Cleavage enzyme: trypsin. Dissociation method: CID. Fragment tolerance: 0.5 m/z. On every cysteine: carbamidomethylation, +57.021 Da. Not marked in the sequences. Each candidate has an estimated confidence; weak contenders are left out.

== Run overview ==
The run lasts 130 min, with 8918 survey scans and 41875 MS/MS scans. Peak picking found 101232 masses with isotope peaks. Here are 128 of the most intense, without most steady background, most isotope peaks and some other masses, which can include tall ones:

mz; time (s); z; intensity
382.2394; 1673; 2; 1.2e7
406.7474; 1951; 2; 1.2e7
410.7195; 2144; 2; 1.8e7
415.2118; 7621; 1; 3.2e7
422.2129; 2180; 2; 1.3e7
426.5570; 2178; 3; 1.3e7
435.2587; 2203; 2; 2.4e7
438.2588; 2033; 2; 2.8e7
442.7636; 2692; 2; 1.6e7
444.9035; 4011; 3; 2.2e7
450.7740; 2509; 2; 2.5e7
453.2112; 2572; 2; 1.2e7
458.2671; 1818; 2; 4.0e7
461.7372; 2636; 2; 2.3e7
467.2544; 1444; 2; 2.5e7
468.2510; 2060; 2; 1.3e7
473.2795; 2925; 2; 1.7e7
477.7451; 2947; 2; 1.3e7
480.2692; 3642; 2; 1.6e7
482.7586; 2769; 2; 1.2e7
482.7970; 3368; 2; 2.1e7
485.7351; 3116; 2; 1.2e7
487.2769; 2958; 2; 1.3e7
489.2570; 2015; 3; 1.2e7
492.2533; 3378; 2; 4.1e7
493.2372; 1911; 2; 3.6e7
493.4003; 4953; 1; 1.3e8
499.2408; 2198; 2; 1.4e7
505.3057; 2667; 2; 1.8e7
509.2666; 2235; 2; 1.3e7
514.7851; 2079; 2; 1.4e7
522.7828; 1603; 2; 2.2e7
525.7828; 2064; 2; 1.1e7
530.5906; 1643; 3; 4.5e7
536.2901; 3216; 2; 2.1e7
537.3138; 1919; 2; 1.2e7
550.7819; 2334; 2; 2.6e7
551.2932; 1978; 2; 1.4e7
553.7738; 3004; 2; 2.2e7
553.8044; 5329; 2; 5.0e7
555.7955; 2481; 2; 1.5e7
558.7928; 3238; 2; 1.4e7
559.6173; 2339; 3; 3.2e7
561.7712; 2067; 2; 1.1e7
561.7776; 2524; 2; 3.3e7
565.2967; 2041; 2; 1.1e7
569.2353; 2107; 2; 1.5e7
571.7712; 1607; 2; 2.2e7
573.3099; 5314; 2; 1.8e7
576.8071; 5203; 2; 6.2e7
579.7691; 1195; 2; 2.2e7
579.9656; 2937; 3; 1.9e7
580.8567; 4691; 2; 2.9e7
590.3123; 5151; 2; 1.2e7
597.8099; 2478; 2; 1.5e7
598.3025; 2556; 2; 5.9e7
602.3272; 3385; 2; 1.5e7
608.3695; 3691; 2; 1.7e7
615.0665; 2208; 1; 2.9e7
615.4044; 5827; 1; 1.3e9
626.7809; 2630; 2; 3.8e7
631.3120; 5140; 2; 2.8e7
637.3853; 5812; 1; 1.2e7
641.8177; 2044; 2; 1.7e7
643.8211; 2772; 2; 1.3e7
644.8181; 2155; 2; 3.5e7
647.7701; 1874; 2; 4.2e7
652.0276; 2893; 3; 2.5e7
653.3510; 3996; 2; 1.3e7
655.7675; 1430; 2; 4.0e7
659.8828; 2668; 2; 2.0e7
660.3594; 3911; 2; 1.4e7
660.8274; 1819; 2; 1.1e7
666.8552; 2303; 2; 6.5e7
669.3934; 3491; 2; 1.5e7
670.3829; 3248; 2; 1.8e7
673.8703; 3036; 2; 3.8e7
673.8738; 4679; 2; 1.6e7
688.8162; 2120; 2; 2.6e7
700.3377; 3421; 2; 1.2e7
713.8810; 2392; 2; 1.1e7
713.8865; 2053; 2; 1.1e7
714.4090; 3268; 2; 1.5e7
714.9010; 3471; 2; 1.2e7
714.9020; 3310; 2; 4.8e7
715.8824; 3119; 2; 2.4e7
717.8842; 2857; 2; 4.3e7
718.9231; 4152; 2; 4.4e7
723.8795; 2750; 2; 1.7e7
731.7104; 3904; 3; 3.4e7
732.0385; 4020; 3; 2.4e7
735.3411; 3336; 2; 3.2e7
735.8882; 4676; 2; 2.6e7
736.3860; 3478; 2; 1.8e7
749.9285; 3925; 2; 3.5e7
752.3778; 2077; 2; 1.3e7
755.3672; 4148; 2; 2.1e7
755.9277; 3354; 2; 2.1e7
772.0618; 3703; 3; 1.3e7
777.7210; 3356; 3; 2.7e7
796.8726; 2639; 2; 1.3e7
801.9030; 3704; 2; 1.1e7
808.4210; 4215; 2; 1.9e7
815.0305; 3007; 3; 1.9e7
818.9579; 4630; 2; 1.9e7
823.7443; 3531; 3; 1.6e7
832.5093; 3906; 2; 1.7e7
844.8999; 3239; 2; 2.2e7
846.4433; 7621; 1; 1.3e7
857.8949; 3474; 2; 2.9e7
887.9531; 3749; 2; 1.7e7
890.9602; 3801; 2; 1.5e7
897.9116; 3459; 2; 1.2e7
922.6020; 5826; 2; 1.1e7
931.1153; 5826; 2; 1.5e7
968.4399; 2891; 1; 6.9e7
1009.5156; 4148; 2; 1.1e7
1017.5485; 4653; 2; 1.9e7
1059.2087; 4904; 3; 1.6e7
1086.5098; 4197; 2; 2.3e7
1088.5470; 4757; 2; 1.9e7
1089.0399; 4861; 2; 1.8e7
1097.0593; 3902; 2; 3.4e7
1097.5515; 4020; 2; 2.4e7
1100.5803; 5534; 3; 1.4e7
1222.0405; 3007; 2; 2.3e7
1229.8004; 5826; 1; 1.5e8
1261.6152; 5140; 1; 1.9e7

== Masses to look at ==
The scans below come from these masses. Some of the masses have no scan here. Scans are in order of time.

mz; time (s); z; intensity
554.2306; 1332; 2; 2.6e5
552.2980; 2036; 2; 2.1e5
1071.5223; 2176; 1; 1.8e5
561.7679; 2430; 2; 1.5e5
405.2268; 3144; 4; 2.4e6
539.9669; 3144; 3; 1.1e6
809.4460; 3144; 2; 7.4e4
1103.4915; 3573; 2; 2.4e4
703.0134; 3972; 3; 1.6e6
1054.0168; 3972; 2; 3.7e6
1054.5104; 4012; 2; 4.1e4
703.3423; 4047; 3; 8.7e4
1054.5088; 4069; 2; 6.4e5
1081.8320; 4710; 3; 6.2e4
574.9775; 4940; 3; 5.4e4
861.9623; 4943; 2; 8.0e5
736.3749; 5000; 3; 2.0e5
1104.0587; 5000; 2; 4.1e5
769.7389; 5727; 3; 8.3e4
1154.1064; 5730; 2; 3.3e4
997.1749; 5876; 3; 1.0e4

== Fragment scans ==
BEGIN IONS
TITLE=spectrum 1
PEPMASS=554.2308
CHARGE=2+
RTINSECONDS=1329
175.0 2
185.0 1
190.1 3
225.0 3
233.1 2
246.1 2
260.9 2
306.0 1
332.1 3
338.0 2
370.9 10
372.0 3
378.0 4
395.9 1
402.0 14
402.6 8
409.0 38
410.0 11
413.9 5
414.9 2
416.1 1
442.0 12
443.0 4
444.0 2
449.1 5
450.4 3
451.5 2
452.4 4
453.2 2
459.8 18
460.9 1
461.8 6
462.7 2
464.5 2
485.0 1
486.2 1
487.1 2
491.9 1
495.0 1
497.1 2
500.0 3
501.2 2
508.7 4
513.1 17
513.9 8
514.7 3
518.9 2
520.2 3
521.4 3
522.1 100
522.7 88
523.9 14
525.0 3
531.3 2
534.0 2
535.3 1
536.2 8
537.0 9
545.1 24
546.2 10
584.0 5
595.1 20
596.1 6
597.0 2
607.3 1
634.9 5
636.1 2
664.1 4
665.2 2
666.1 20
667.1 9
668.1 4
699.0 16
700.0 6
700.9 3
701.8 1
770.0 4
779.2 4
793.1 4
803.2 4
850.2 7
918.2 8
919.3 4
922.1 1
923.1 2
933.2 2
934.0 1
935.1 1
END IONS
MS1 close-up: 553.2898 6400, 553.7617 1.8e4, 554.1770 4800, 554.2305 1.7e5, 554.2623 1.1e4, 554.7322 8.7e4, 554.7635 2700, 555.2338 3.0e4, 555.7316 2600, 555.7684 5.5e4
Shortlist:
  [Acetyl]-M[Oxidation]DHAADAYR 99%
Labelled peaks:
175.0,y1
338.0,y2
409.0,y3
595.1,y5
666.1,y6
803.2,y7
402.0,y7^2
918.2,y8
459.8,y8^2
442.0,b3
513.1,b4
584.0,b5
699.0,b6
770.0,b7
933.2,b8
413.9,a3
545.1,precursor-H2O^2
410.0,y3 M+1
443.0,b3 M+1
596.1,y5 M+1
667.1,y6 M+1
700.0,b6 M+1
919.3,y8 M+1
934.0,b8 M+1

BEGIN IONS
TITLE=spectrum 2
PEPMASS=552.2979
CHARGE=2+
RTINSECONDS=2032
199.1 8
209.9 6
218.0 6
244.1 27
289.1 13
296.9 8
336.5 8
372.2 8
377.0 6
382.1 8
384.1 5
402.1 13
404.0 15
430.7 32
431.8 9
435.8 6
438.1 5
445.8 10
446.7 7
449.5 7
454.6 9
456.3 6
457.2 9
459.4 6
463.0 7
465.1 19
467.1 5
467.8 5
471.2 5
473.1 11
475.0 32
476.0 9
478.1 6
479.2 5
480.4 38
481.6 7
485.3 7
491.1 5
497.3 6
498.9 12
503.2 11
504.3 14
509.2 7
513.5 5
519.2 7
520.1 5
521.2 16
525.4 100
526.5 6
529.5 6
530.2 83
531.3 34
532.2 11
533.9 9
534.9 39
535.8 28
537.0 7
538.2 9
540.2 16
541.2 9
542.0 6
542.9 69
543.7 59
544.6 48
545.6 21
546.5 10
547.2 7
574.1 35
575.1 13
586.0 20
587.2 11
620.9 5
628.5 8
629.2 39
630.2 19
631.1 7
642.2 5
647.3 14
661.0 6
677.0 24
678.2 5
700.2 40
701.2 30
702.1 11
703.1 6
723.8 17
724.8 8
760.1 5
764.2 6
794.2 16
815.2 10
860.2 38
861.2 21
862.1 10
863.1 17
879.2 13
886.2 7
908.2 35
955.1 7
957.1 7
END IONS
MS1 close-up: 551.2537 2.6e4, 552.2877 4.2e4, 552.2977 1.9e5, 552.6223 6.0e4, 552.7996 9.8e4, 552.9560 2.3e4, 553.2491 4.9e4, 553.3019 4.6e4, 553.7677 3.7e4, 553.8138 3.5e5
Shortlist:
  SGVCAVGALAAK 99%
Labelled peaks:
218.0,y2
289.1,y3
402.1,y4
473.1,y5
530.2,y6
629.2,y7
700.2,y8
860.2,y9
430.7,y9^2
480.4,y10^2
244.1,b3
404.0,b4
475.0,b5
574.1,b6
815.2,b9
384.1,y4-H2O
542.9,precursor-H2O^2
476.0,b5 M+1
531.3,y6 M+1
575.1,b6 M+1
630.2,y7 M+1
861.2,y9 M+1

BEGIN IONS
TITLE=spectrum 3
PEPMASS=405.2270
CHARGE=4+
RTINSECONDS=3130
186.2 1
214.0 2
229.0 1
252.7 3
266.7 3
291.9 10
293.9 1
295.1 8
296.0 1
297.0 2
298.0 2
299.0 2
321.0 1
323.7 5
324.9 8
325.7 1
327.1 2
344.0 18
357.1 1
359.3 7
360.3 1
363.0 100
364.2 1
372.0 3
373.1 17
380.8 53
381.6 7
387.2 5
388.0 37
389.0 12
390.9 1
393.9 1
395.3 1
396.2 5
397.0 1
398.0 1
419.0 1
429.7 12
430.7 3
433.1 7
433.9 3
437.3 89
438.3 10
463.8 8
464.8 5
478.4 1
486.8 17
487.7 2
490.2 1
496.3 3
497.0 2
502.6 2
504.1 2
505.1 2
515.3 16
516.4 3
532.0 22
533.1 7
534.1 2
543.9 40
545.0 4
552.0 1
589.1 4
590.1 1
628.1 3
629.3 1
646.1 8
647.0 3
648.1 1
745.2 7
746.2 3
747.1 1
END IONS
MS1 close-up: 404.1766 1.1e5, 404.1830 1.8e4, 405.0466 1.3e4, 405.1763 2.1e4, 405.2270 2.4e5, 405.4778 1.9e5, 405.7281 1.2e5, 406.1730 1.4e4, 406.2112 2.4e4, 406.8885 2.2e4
Shortlist:
  LDFGVGGVIPIHTHR 99%
Labelled peaks:
380.8,y6^2
437.3,y7^2
291.9,y7^3
486.8,y8^2
515.3,y9^2
344.0,y9^3
543.9,y10^2
363.0,y10^3
463.8,y13^3
433.1,b4
532.0,b5
589.1,b6
646.1,b7
745.2,b8
373.1,b8^2
429.7,b9^2
433.9,b4 M+1
590.1,b6 M+1
647.0,b7 M+1
746.2,b8 M+1

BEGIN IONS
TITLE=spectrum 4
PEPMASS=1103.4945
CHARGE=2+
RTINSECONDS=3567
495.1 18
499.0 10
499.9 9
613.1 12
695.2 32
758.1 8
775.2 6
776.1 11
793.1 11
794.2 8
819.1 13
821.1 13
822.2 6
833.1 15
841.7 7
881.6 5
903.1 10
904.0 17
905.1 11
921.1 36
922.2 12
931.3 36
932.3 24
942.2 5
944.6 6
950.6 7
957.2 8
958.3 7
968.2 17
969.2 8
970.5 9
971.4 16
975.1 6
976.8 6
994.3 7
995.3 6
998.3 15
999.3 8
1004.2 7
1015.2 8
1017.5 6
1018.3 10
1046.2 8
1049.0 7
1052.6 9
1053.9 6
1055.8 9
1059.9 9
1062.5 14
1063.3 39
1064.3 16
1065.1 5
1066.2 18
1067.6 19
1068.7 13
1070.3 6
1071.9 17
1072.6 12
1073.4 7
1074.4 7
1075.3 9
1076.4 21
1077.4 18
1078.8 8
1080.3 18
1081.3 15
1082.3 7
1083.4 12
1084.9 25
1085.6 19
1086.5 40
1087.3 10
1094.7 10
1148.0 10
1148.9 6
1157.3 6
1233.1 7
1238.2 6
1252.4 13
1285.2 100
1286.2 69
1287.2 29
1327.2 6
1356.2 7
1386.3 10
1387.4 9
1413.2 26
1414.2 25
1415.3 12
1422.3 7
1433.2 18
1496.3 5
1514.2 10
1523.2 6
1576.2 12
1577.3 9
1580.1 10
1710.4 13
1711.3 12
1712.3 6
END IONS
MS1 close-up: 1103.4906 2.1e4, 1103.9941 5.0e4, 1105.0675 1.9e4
Shortlist:
  QMQELYGAPGYFSEAETER 90%
Labelled peaks:
821.1,y7
968.2,y8
1285.2,y11
1356.2,y12
1413.2,y13
1576.2,y14
793.1,b6
921.1,b8
1018.3,b9
1075.3,b10
1238.2,b11
499.0,b4-H2O
613.1,b5-NH3
775.2,b6-H2O
776.1,b6-NH3
833.1,b7-NH3
903.1,b8-H2O
904.0,b8-NH3
905.1,b8-NH3 M+1
922.2,b8 M+1
969.2,y8 M+1
1286.2,y11 M+1
1414.2,y13 M+1
1577.3,y14 M+1

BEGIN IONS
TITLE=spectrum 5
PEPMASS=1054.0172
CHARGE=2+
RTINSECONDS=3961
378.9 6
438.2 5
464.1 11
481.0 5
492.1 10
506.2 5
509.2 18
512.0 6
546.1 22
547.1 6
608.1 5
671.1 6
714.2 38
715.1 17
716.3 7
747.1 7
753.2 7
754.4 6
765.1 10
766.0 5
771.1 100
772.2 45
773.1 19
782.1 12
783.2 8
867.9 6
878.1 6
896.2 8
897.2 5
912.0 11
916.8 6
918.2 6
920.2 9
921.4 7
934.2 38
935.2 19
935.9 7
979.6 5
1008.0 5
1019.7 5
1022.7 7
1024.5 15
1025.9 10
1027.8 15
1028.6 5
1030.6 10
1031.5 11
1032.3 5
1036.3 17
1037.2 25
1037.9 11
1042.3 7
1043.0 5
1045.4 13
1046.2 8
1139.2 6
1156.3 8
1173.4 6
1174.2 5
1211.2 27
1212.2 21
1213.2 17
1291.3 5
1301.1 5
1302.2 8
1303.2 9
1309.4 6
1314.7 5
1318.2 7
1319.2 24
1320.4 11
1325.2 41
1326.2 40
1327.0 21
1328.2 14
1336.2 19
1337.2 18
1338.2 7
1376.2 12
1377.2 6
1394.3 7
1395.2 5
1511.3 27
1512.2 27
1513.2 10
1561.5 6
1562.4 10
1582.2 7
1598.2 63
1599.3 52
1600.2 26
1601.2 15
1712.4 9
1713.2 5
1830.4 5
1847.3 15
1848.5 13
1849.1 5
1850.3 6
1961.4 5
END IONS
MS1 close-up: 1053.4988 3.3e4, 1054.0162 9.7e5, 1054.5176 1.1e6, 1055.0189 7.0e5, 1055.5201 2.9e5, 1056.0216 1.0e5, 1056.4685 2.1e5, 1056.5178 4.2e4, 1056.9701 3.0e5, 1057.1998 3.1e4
Shortlist:
  GPLQISWNYNYGPAGNDIK 99%
Labelled peaks:
546.1,y5
714.2,y7
771.1,y8
934.2,y9
1211.2,y11
1325.2,y12
1511.3,y13
1598.2,y14
920.2,y16^2
509.2,b5
782.1,b7
896.2,b8
1173.4,b10
1336.2,b11
1561.5,b14
753.2,y8-H2O
378.9,b4-NH3
492.1,b5-NH3
765.1,b7-NH3
878.1,b8-H2O
1042.3,b9-NH3
1156.3,b10-NH3
1318.2,b11-H2O
1319.2,b11-NH3
1830.4,b17-NH3
481.0,a5
547.1,y5 M+1
715.1,y7 M+1
766.0,b7-NH3 M+1
772.2,y8 M+1
783.2,b7 M+1
897.2,b8 M+1
935.2,y9 M+1
1212.2,y11 M+1
1326.2,y12 M+1
1337.2,b11 M+1
1512.2,y13 M+1
1599.3,y14 M+1

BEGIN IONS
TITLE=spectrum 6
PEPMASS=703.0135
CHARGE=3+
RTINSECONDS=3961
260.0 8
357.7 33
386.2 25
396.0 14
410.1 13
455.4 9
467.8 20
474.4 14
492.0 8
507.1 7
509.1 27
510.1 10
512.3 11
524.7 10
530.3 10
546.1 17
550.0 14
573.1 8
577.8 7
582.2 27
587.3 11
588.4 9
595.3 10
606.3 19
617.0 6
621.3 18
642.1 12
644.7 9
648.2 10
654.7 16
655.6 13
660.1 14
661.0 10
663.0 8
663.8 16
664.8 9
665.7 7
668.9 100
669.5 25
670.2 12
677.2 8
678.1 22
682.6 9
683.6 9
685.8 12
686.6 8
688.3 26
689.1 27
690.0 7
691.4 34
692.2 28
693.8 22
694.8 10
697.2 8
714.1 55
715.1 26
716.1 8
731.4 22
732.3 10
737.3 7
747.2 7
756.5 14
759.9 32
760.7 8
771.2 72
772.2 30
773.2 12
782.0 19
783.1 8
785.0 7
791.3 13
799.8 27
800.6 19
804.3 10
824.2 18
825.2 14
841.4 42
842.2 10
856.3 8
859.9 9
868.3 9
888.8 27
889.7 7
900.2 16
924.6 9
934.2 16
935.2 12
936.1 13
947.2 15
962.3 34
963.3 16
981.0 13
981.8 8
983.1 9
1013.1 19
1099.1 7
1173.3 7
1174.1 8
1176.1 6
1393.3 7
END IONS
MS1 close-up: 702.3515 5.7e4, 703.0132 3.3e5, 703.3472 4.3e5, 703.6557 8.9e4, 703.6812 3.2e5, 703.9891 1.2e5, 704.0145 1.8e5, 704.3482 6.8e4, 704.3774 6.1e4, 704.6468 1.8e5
Same neutral mass as scan 5, in a different charge state and at about the same time. The peaks in common include scan 5's b5, b10, y5, y7, y8 and y9.
Shortlist:
  GPLQISWNYNYGPAGNDIK 99%
Labelled peaks:
260.0,y2
546.1,y5
617.0,y6
714.1,y7
357.7,y7^2
771.2,y8
386.2,y8^2
934.2,y9
467.8,y9^2
524.7,y10^2
606.3,y11^2
756.5,y13^2
799.8,y14^2
856.3,y15^2
396.0,b4
509.1,b5
530.3,b9^2
1173.3,b10
587.3,b10^2
668.9,b11^2
981.0,b18^2
747.2,y13-H2O^2
510.1,b5 M+1
715.1,y7 M+1
772.2,y8 M+1
935.2,y9 M+1

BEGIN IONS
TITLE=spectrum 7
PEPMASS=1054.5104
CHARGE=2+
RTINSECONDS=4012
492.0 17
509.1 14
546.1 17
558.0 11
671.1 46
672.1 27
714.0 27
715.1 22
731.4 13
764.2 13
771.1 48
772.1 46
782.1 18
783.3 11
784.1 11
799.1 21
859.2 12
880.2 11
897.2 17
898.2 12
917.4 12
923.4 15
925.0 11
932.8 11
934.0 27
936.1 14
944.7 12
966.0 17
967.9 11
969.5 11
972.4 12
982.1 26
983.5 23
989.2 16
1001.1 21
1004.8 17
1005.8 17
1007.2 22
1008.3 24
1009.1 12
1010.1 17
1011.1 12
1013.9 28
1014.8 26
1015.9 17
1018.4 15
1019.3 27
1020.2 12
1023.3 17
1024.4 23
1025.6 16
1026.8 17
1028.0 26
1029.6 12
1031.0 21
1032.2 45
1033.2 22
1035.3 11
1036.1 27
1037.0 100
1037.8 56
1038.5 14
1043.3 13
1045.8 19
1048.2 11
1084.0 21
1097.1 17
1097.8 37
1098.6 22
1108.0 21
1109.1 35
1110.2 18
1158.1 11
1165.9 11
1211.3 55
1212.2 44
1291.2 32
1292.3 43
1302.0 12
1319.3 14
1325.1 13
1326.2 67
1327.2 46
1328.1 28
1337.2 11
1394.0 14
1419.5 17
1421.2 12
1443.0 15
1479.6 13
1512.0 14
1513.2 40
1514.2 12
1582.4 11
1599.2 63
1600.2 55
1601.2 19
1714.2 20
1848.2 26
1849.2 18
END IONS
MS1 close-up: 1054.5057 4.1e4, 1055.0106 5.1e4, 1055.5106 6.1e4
Against scan 5, this peptide measures about 0.99 Da heavier. The peaks in common include that scan's b5, b7, y5, y7, y8, y9 and y11.
Shortlist:
  GPLQISWN[Deamidated]YNYGPAGNDIK 80%
  GPLQ[Deamidated]ISWNYNYGPAGNDIK 15%
The doubt is over which residue is modified.
Labelled peaks for the first candidate:
546.1,y5
714.0,y7
771.1,y8
934.0,y9
1048.2,y10
1211.3,y11
1326.2,y12
509.1,b5
782.1,b7
897.2,b8
1337.2,b11
1582.4,y14-NH3
492.0,b5-NH3
764.2,b7-H2O
880.2,b8-NH3
1319.3,b11-H2O
783.3,b7 M+1
898.2,b8 M+1
1212.2,y11 M+1
1327.2,y12 M+1

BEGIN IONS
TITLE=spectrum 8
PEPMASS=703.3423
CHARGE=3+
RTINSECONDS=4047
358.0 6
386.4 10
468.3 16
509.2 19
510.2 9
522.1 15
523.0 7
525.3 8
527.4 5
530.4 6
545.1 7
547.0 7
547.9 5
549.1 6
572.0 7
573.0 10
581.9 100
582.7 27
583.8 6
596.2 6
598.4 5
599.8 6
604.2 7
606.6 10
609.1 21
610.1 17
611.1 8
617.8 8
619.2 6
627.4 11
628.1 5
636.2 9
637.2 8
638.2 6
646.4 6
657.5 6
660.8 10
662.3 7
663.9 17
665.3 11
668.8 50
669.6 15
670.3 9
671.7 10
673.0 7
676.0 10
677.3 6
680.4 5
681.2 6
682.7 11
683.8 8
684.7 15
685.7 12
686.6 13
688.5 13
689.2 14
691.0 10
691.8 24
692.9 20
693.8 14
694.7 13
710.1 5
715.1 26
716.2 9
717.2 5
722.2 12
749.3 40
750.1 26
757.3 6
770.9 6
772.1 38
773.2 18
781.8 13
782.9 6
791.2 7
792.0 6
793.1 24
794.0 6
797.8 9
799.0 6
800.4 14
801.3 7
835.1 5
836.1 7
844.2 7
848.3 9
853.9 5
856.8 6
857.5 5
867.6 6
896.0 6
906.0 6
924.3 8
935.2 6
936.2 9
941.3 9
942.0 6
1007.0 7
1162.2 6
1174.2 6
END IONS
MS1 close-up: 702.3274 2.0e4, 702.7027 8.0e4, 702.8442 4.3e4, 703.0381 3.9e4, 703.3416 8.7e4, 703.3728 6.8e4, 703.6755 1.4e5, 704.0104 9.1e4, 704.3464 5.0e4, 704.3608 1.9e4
Relative to scan 6, this peptide measures about 0.99 Da heavier. Shared peaks include that scan's b5, b11^2 and y11^2.
Shortlist:
  GPLQISWNYNYGPAGN[Deamidated]DIK 90%
Labelled peaks:
547.0,y5
715.1,y7
772.1,y8
935.2,y9
468.3,y9^2
525.3,y10^2
606.6,y11^2
663.9,y12^2
800.4,y14^2
856.8,y15^2
509.2,b5
596.2,b6
668.8,b11^2
510.2,b5 M+1
716.2,y7 M+1
773.2,y8 M+1

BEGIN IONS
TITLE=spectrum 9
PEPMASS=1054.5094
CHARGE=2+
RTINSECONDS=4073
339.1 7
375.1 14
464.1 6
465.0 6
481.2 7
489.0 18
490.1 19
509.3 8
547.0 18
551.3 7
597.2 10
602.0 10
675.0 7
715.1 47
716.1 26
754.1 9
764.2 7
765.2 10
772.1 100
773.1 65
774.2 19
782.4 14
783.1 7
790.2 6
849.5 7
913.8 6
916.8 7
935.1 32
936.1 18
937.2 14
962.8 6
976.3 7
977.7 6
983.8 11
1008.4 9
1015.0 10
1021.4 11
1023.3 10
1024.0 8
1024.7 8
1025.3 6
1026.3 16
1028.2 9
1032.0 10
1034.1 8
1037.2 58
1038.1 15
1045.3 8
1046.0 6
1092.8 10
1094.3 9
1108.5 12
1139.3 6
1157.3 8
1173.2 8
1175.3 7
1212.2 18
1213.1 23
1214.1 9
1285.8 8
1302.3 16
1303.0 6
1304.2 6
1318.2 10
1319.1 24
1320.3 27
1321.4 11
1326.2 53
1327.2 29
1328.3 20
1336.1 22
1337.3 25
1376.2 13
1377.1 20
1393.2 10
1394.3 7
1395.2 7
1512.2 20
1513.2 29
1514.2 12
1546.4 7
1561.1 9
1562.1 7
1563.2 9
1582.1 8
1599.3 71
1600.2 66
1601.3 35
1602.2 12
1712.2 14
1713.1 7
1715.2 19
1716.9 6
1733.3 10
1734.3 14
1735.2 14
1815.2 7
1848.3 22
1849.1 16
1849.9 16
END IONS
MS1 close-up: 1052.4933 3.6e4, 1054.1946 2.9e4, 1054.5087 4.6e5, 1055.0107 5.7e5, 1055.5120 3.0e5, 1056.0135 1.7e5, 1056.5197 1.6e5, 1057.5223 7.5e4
The same neutral mass as scan 8, in a different charge state and at about the same time. The peaks in common include that scan's b5, y5, y7, y8 and y9.
Shortlist:
  GPLQISWNYNYGPAGN[Deamidated]DIK 95%
Labelled peaks:
375.1,y3
490.1,y4
547.0,y5
715.1,y7
772.1,y8
935.1,y9
1212.2,y11
1326.2,y12
1512.2,y13
1599.3,y14
509.3,b5
1173.2,b10
1393.2,b12
1733.3,b16
764.2,b7-H2O
765.2,b7-NH3
1318.2,b11-H2O
754.1,a7 or y8-H2O
1045.3,precursor-H2O^2
716.1,y7 M+1
773.1,y8 M+1
936.1,y9 M+1
1327.2,y12 M+1
1394.3,b12 M+1
1600.2,y14 M+1

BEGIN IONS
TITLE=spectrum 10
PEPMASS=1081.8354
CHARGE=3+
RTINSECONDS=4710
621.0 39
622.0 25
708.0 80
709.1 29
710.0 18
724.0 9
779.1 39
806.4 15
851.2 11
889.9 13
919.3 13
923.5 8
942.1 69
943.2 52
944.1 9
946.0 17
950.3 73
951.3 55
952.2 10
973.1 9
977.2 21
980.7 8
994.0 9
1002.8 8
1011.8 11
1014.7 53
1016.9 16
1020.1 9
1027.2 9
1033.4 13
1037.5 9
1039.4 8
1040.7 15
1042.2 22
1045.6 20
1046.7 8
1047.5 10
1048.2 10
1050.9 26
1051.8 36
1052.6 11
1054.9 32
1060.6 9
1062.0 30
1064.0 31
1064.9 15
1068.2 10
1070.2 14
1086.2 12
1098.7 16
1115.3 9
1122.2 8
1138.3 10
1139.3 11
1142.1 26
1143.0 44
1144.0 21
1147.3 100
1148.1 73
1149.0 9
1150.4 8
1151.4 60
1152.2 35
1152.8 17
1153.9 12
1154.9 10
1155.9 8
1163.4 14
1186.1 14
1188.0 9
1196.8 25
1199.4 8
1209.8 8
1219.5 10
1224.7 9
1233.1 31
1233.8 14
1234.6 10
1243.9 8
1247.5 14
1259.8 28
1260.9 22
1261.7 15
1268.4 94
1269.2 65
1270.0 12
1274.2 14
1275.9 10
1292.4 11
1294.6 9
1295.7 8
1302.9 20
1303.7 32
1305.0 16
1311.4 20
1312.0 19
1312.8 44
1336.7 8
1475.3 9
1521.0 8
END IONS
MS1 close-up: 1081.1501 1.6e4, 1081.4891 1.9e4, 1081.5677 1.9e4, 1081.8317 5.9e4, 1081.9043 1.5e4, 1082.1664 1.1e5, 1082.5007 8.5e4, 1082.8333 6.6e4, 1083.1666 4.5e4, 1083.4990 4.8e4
Shortlist:
  LLFLHVQVPDEDGFNDM[Oxidation]DSIYASPDDFK 99%
Labelled peaks:
621.0,y5
708.0,y6
779.1,y7
942.1,y8
919.3,y16^2
1098.7,y19^2
1147.3,y20^2
1196.8,y21^2
851.2,b7
950.3,b8
1047.5,b9
994.0,b17^2
1051.8,b18^2
1151.4,b20^2
1233.1,b21^2
1268.4,b22^2
1312.0,b23^2
1475.3,b26^2
709.1,y6 M+1
943.2,y8 M+1
951.3,b8 M+1

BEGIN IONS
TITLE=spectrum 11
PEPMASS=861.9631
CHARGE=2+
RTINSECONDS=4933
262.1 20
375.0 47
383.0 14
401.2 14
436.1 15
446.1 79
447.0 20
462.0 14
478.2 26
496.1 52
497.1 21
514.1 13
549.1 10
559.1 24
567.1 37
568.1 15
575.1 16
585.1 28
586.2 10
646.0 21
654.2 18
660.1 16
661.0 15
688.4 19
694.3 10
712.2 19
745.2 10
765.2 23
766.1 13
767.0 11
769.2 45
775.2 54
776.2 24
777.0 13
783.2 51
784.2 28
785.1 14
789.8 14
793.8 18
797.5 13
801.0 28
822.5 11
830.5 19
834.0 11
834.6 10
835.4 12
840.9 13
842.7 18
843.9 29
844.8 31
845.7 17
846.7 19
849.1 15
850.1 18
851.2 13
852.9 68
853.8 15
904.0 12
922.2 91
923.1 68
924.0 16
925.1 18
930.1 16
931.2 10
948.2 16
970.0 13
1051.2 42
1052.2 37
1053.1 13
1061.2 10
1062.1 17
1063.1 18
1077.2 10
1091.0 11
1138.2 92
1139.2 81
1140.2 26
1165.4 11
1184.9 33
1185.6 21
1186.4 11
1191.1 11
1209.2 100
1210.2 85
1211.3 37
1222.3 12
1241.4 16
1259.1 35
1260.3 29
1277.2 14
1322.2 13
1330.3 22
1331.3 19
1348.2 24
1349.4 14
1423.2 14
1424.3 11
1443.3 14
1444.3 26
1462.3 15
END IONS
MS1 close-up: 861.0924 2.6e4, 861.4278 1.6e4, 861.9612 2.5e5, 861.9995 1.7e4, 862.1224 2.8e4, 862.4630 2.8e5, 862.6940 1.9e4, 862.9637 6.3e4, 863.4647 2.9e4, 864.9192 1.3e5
Shortlist:
  SVLTIASEFDTLALDK 99%
Labelled peaks:
375.0,y3
446.1,y4
559.1,y5
660.1,y6
775.2,y7
922.2,y8
1051.2,y9
1138.2,y10
1209.2,y11
1322.2,y12
712.2,y13^2
769.2,y14^2
514.1,b5
585.1,b6
801.0,b8
948.2,b9
1063.1,b10
1277.2,b12
1348.2,b13
383.0,b4-H2O
496.1,b5-H2O
567.1,b6-H2O
654.2,b7-H2O
783.2,b8-H2O
930.1,b9-H2O
1330.3,b13-H2O
852.9,precursor-H2O^2
447.0,y4 M+1
497.1,b5-H2O M+1
568.1,b6-H2O M+1
586.2,b6 M+1
776.2,y7 M+1
784.2,b8-H2O M+1
923.1,y8 M+1
931.2,b9-H2O M+1
1139.2,y10 M+1
1210.2,y11 M+1
1331.3,b13-H2O M+1
1349.4,b13 M+1

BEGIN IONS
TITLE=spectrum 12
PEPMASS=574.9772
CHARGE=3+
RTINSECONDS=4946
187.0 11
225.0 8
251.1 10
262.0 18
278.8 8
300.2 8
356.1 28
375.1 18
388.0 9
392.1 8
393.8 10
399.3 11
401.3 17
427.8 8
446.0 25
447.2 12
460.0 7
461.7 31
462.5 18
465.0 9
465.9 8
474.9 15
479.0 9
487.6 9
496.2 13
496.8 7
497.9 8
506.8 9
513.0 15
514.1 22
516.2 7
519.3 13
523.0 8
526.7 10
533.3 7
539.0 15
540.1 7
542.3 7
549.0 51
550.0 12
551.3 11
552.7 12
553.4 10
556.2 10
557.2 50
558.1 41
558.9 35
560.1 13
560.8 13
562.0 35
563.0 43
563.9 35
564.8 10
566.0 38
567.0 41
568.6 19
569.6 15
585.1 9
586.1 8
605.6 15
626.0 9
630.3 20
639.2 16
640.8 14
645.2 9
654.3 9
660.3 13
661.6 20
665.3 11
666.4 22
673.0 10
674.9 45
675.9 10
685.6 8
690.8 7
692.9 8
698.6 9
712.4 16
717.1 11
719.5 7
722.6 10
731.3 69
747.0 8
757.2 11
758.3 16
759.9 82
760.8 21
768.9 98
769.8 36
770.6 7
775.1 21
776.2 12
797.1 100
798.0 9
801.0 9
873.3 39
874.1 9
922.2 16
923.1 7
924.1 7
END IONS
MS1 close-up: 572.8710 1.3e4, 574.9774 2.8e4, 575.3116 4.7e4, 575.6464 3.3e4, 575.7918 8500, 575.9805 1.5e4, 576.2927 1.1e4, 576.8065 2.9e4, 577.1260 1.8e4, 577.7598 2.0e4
Same neutral mass as scan 11, at another charge and at about the same time. Shared peaks include that scan's b6, y3, y4, y6, y7, y8, y13^2 and y14^2.
Shortlist:
  SVLTIASEFDTLALDK 99%
Labelled peaks:
262.0,y2
375.1,y3
446.0,y4
660.3,y6
775.1,y7
922.2,y8
461.7,y8^2
661.6,y12^2
712.4,y13^2
768.9,y14^2
187.0,b2
514.1,b5
585.1,b6
639.2,b12^2
674.9,b13^2
731.3,b14^2
523.0,b10-H2O^2
776.2,y7 M+1
923.1,y8 M+1

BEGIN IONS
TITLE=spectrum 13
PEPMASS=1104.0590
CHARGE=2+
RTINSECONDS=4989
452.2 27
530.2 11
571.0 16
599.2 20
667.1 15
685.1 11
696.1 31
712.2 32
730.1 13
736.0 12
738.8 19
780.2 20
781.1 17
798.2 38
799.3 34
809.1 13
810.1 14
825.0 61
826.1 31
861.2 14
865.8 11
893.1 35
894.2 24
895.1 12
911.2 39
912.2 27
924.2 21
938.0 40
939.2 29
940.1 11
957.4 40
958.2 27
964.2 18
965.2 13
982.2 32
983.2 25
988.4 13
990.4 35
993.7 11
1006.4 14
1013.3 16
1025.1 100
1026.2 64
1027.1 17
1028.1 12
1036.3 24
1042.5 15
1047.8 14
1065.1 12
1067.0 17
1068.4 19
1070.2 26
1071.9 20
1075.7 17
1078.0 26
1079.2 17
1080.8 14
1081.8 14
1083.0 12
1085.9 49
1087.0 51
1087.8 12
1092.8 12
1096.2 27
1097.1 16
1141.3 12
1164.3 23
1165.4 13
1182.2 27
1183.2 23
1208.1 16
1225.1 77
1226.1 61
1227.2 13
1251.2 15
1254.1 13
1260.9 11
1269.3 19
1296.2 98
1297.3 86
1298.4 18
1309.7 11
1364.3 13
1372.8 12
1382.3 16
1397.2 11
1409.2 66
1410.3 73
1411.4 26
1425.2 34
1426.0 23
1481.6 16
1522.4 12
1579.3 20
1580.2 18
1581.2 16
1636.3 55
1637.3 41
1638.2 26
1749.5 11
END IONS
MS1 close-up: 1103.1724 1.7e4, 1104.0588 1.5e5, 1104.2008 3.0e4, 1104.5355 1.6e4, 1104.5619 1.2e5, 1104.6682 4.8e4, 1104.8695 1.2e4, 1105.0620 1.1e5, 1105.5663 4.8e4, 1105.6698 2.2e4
Shortlist:
  LDTQLGGLLAEASLEEDFTGK 99%
Labelled peaks:
696.1,y6
825.0,y7
938.0,y8
1025.1,y9
1096.2,y10
1225.1,y11
1296.2,y12
1409.2,y13
1522.4,y14
1579.3,y15
1749.5,y17
571.0,b5
685.1,b7
798.2,b8
911.2,b9
982.2,b10
1182.2,b12
1269.3,b13
1382.3,b14
667.1,b7-H2O
780.2,b8-H2O
893.1,b9-H2O
964.2,b10-H2O
1164.3,b12-H2O
826.1,y7 M+1
912.2,b9 M+1
983.2,b10 M+1
1026.2,y9 M+1
1097.1,y10 M+1
1165.4,b12-H2O M+1
1183.2,b12 M+1
1226.1,y11 M+1
1297.3,y12 M+1
1580.2,y15 M+1

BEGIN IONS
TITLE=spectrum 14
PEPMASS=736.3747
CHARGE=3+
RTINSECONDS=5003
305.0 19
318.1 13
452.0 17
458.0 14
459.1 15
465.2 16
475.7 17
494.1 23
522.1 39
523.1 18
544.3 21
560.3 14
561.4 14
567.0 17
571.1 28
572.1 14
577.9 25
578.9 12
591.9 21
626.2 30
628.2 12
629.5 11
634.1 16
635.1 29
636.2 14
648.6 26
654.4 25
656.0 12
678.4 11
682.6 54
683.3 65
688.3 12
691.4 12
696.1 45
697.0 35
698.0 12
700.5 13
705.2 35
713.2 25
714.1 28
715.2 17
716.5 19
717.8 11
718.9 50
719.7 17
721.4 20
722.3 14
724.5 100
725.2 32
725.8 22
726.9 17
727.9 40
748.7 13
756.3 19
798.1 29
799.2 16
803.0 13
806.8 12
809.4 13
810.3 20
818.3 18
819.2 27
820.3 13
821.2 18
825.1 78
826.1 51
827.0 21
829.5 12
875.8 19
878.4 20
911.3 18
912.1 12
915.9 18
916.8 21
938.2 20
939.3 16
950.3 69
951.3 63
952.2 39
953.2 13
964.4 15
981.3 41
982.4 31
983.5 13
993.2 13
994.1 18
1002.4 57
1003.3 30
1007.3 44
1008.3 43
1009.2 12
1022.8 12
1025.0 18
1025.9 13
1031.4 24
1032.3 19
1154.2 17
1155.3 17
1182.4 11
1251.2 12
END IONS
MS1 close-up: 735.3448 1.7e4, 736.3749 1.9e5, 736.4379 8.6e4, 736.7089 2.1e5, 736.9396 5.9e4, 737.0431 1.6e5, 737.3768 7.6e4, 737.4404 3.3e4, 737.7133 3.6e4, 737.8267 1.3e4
The same neutral mass as scan 13, at another charge and at about the same time. Shared peaks include scan 13's b5, b9, b12, y6, y7 and y8.
Shortlist:
  LDTQLGGLLAEASLEEDFTGK 99%
Labelled peaks:
305.0,y3
452.0,y4
567.0,y5
696.1,y6
825.1,y7
938.2,y8
648.6,y12^2
705.2,y13^2
458.0,b4
571.1,b5
911.3,b9
1182.4,b12
591.9,b12^2
756.3,b15^2
878.4,b17^2
1002.4,b19^2
964.4,b10-H2O
626.2,b13-H2O^2
572.1,b5 M+1
826.1,y7 M+1

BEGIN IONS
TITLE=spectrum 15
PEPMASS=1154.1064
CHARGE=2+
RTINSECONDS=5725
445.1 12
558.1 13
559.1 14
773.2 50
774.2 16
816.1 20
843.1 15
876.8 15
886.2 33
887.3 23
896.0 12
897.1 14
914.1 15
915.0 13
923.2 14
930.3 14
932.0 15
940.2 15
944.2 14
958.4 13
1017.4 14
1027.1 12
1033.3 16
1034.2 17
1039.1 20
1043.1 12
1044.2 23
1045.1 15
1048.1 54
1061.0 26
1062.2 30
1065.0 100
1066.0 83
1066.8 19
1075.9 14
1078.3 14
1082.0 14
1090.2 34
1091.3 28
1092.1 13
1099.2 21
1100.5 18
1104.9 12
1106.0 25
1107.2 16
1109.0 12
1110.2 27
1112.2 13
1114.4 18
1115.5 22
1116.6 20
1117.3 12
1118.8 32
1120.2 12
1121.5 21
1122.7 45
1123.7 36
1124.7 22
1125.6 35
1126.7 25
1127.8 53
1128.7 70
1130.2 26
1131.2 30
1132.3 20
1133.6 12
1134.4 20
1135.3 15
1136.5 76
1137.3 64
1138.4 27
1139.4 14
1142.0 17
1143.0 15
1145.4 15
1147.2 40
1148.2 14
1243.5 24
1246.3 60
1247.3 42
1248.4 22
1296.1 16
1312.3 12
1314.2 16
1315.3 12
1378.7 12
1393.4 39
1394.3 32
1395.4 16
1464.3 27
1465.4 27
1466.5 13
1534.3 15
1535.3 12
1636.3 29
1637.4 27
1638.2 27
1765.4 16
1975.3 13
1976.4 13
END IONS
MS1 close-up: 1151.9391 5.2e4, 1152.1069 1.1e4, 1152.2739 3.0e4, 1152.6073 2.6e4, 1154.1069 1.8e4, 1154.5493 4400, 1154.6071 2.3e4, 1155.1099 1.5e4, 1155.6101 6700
Shortlist:
  LVDTNGAGDAFVGGFLSQLLQGK 99%
Labelled peaks:
445.1,y4
558.1,y5
773.2,y7
886.2,y8
1033.3,y9
1090.2,y10
1147.2,y11
1246.3,y12
1393.4,y13
1464.3,y14
1048.1,y21^2
843.1,b9
914.1,b10
1061.0,b11
1534.3,b16
896.0,b10-H2O
897.1,b10-NH3
1043.1,b11-H2O
1044.2,b11-NH3
774.2,y7 M+1
887.3,y8 M+1
1045.1,b11-NH3 M+1
1091.3,y10 M+1
1148.2,y11 M+1
1247.3,y12 M+1
1394.3,y13 M+1
1465.4,y14 M+1
1535.3,b16 M+1

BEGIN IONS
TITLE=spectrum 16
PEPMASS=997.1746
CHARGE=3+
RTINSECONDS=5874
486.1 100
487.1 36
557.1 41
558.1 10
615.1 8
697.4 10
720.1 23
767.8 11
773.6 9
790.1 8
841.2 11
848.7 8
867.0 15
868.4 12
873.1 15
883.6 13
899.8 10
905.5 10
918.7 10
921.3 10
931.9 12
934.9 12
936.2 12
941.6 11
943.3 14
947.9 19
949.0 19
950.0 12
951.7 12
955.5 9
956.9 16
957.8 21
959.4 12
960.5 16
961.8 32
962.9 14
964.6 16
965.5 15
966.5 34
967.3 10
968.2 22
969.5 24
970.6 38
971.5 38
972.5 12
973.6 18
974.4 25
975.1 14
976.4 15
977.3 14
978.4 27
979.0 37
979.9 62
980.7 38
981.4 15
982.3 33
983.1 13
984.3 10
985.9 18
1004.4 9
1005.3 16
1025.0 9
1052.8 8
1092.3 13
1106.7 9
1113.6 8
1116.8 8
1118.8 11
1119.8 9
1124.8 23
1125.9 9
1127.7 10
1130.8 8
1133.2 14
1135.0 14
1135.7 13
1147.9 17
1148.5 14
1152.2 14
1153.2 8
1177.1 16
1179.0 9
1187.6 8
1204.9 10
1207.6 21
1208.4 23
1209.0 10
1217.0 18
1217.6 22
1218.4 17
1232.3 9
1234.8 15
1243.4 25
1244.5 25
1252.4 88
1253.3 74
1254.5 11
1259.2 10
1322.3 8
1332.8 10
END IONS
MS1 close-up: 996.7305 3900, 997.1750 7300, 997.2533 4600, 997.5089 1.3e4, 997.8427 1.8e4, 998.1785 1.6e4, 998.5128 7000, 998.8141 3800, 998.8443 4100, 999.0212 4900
Shortlist:
  TLSSTAQTTIEIDSLFEGIDFYAPITR 90%
Labelled peaks:
486.1,y4
557.1,y5
720.1,y6
982.3,y8
1152.2,y10
790.1,b8
947.9,b18^2
1217.0,b22^2
1252.4,b23^2
1004.4,b10 or b19^2
487.1,y4 M+1
558.1,y5 M+1
983.1,y8 M+1
1153.2,y10 M+1

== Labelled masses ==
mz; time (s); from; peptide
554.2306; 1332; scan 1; [Acetyl]-M[Oxidation]DHAADAYR
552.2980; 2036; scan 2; SGVCAVGALAAK
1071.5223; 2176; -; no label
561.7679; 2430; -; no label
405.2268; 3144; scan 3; LDFGVGGVIPIHTHR
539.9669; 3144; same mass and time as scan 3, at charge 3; LDFGVGGVIPIHTHR
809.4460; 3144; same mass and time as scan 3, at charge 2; LDFGVGGVIPIHTHR
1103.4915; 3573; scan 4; QMQELYGAPGYFSEAETER
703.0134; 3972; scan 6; GPLQISWNYNYGPAGNDIK
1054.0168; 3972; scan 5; GPLQISWNYNYGPAGNDIK
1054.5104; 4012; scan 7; GPLQISWN[Deamidated]YNYGPAGNDIK (site uncertain)
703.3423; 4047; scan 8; GPLQISWNYNYGPAGN[Deamidated]DIK
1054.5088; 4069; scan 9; GPLQISWNYNYGPAGN[Deamidated]DIK
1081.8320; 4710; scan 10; LLFLHVQVPDEDGFNDM[Oxidation]DSIYASPDDFK
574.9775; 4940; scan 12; SVLTIASEFDTLALDK
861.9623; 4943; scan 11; SVLTIASEFDTLALDK
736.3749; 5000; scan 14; LDTQLGGLLAEASLEEDFTGK
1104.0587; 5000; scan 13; LDTQLGGLLAEASLEEDFTGK
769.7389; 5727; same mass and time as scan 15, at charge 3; LVDTNGAGDAFVGGFLSQLLQGK
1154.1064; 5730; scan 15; LVDTNGAGDAFVGGFLSQLLQGK
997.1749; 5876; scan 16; TLSSTAQTTIEIDSLFEGIDFYAPITR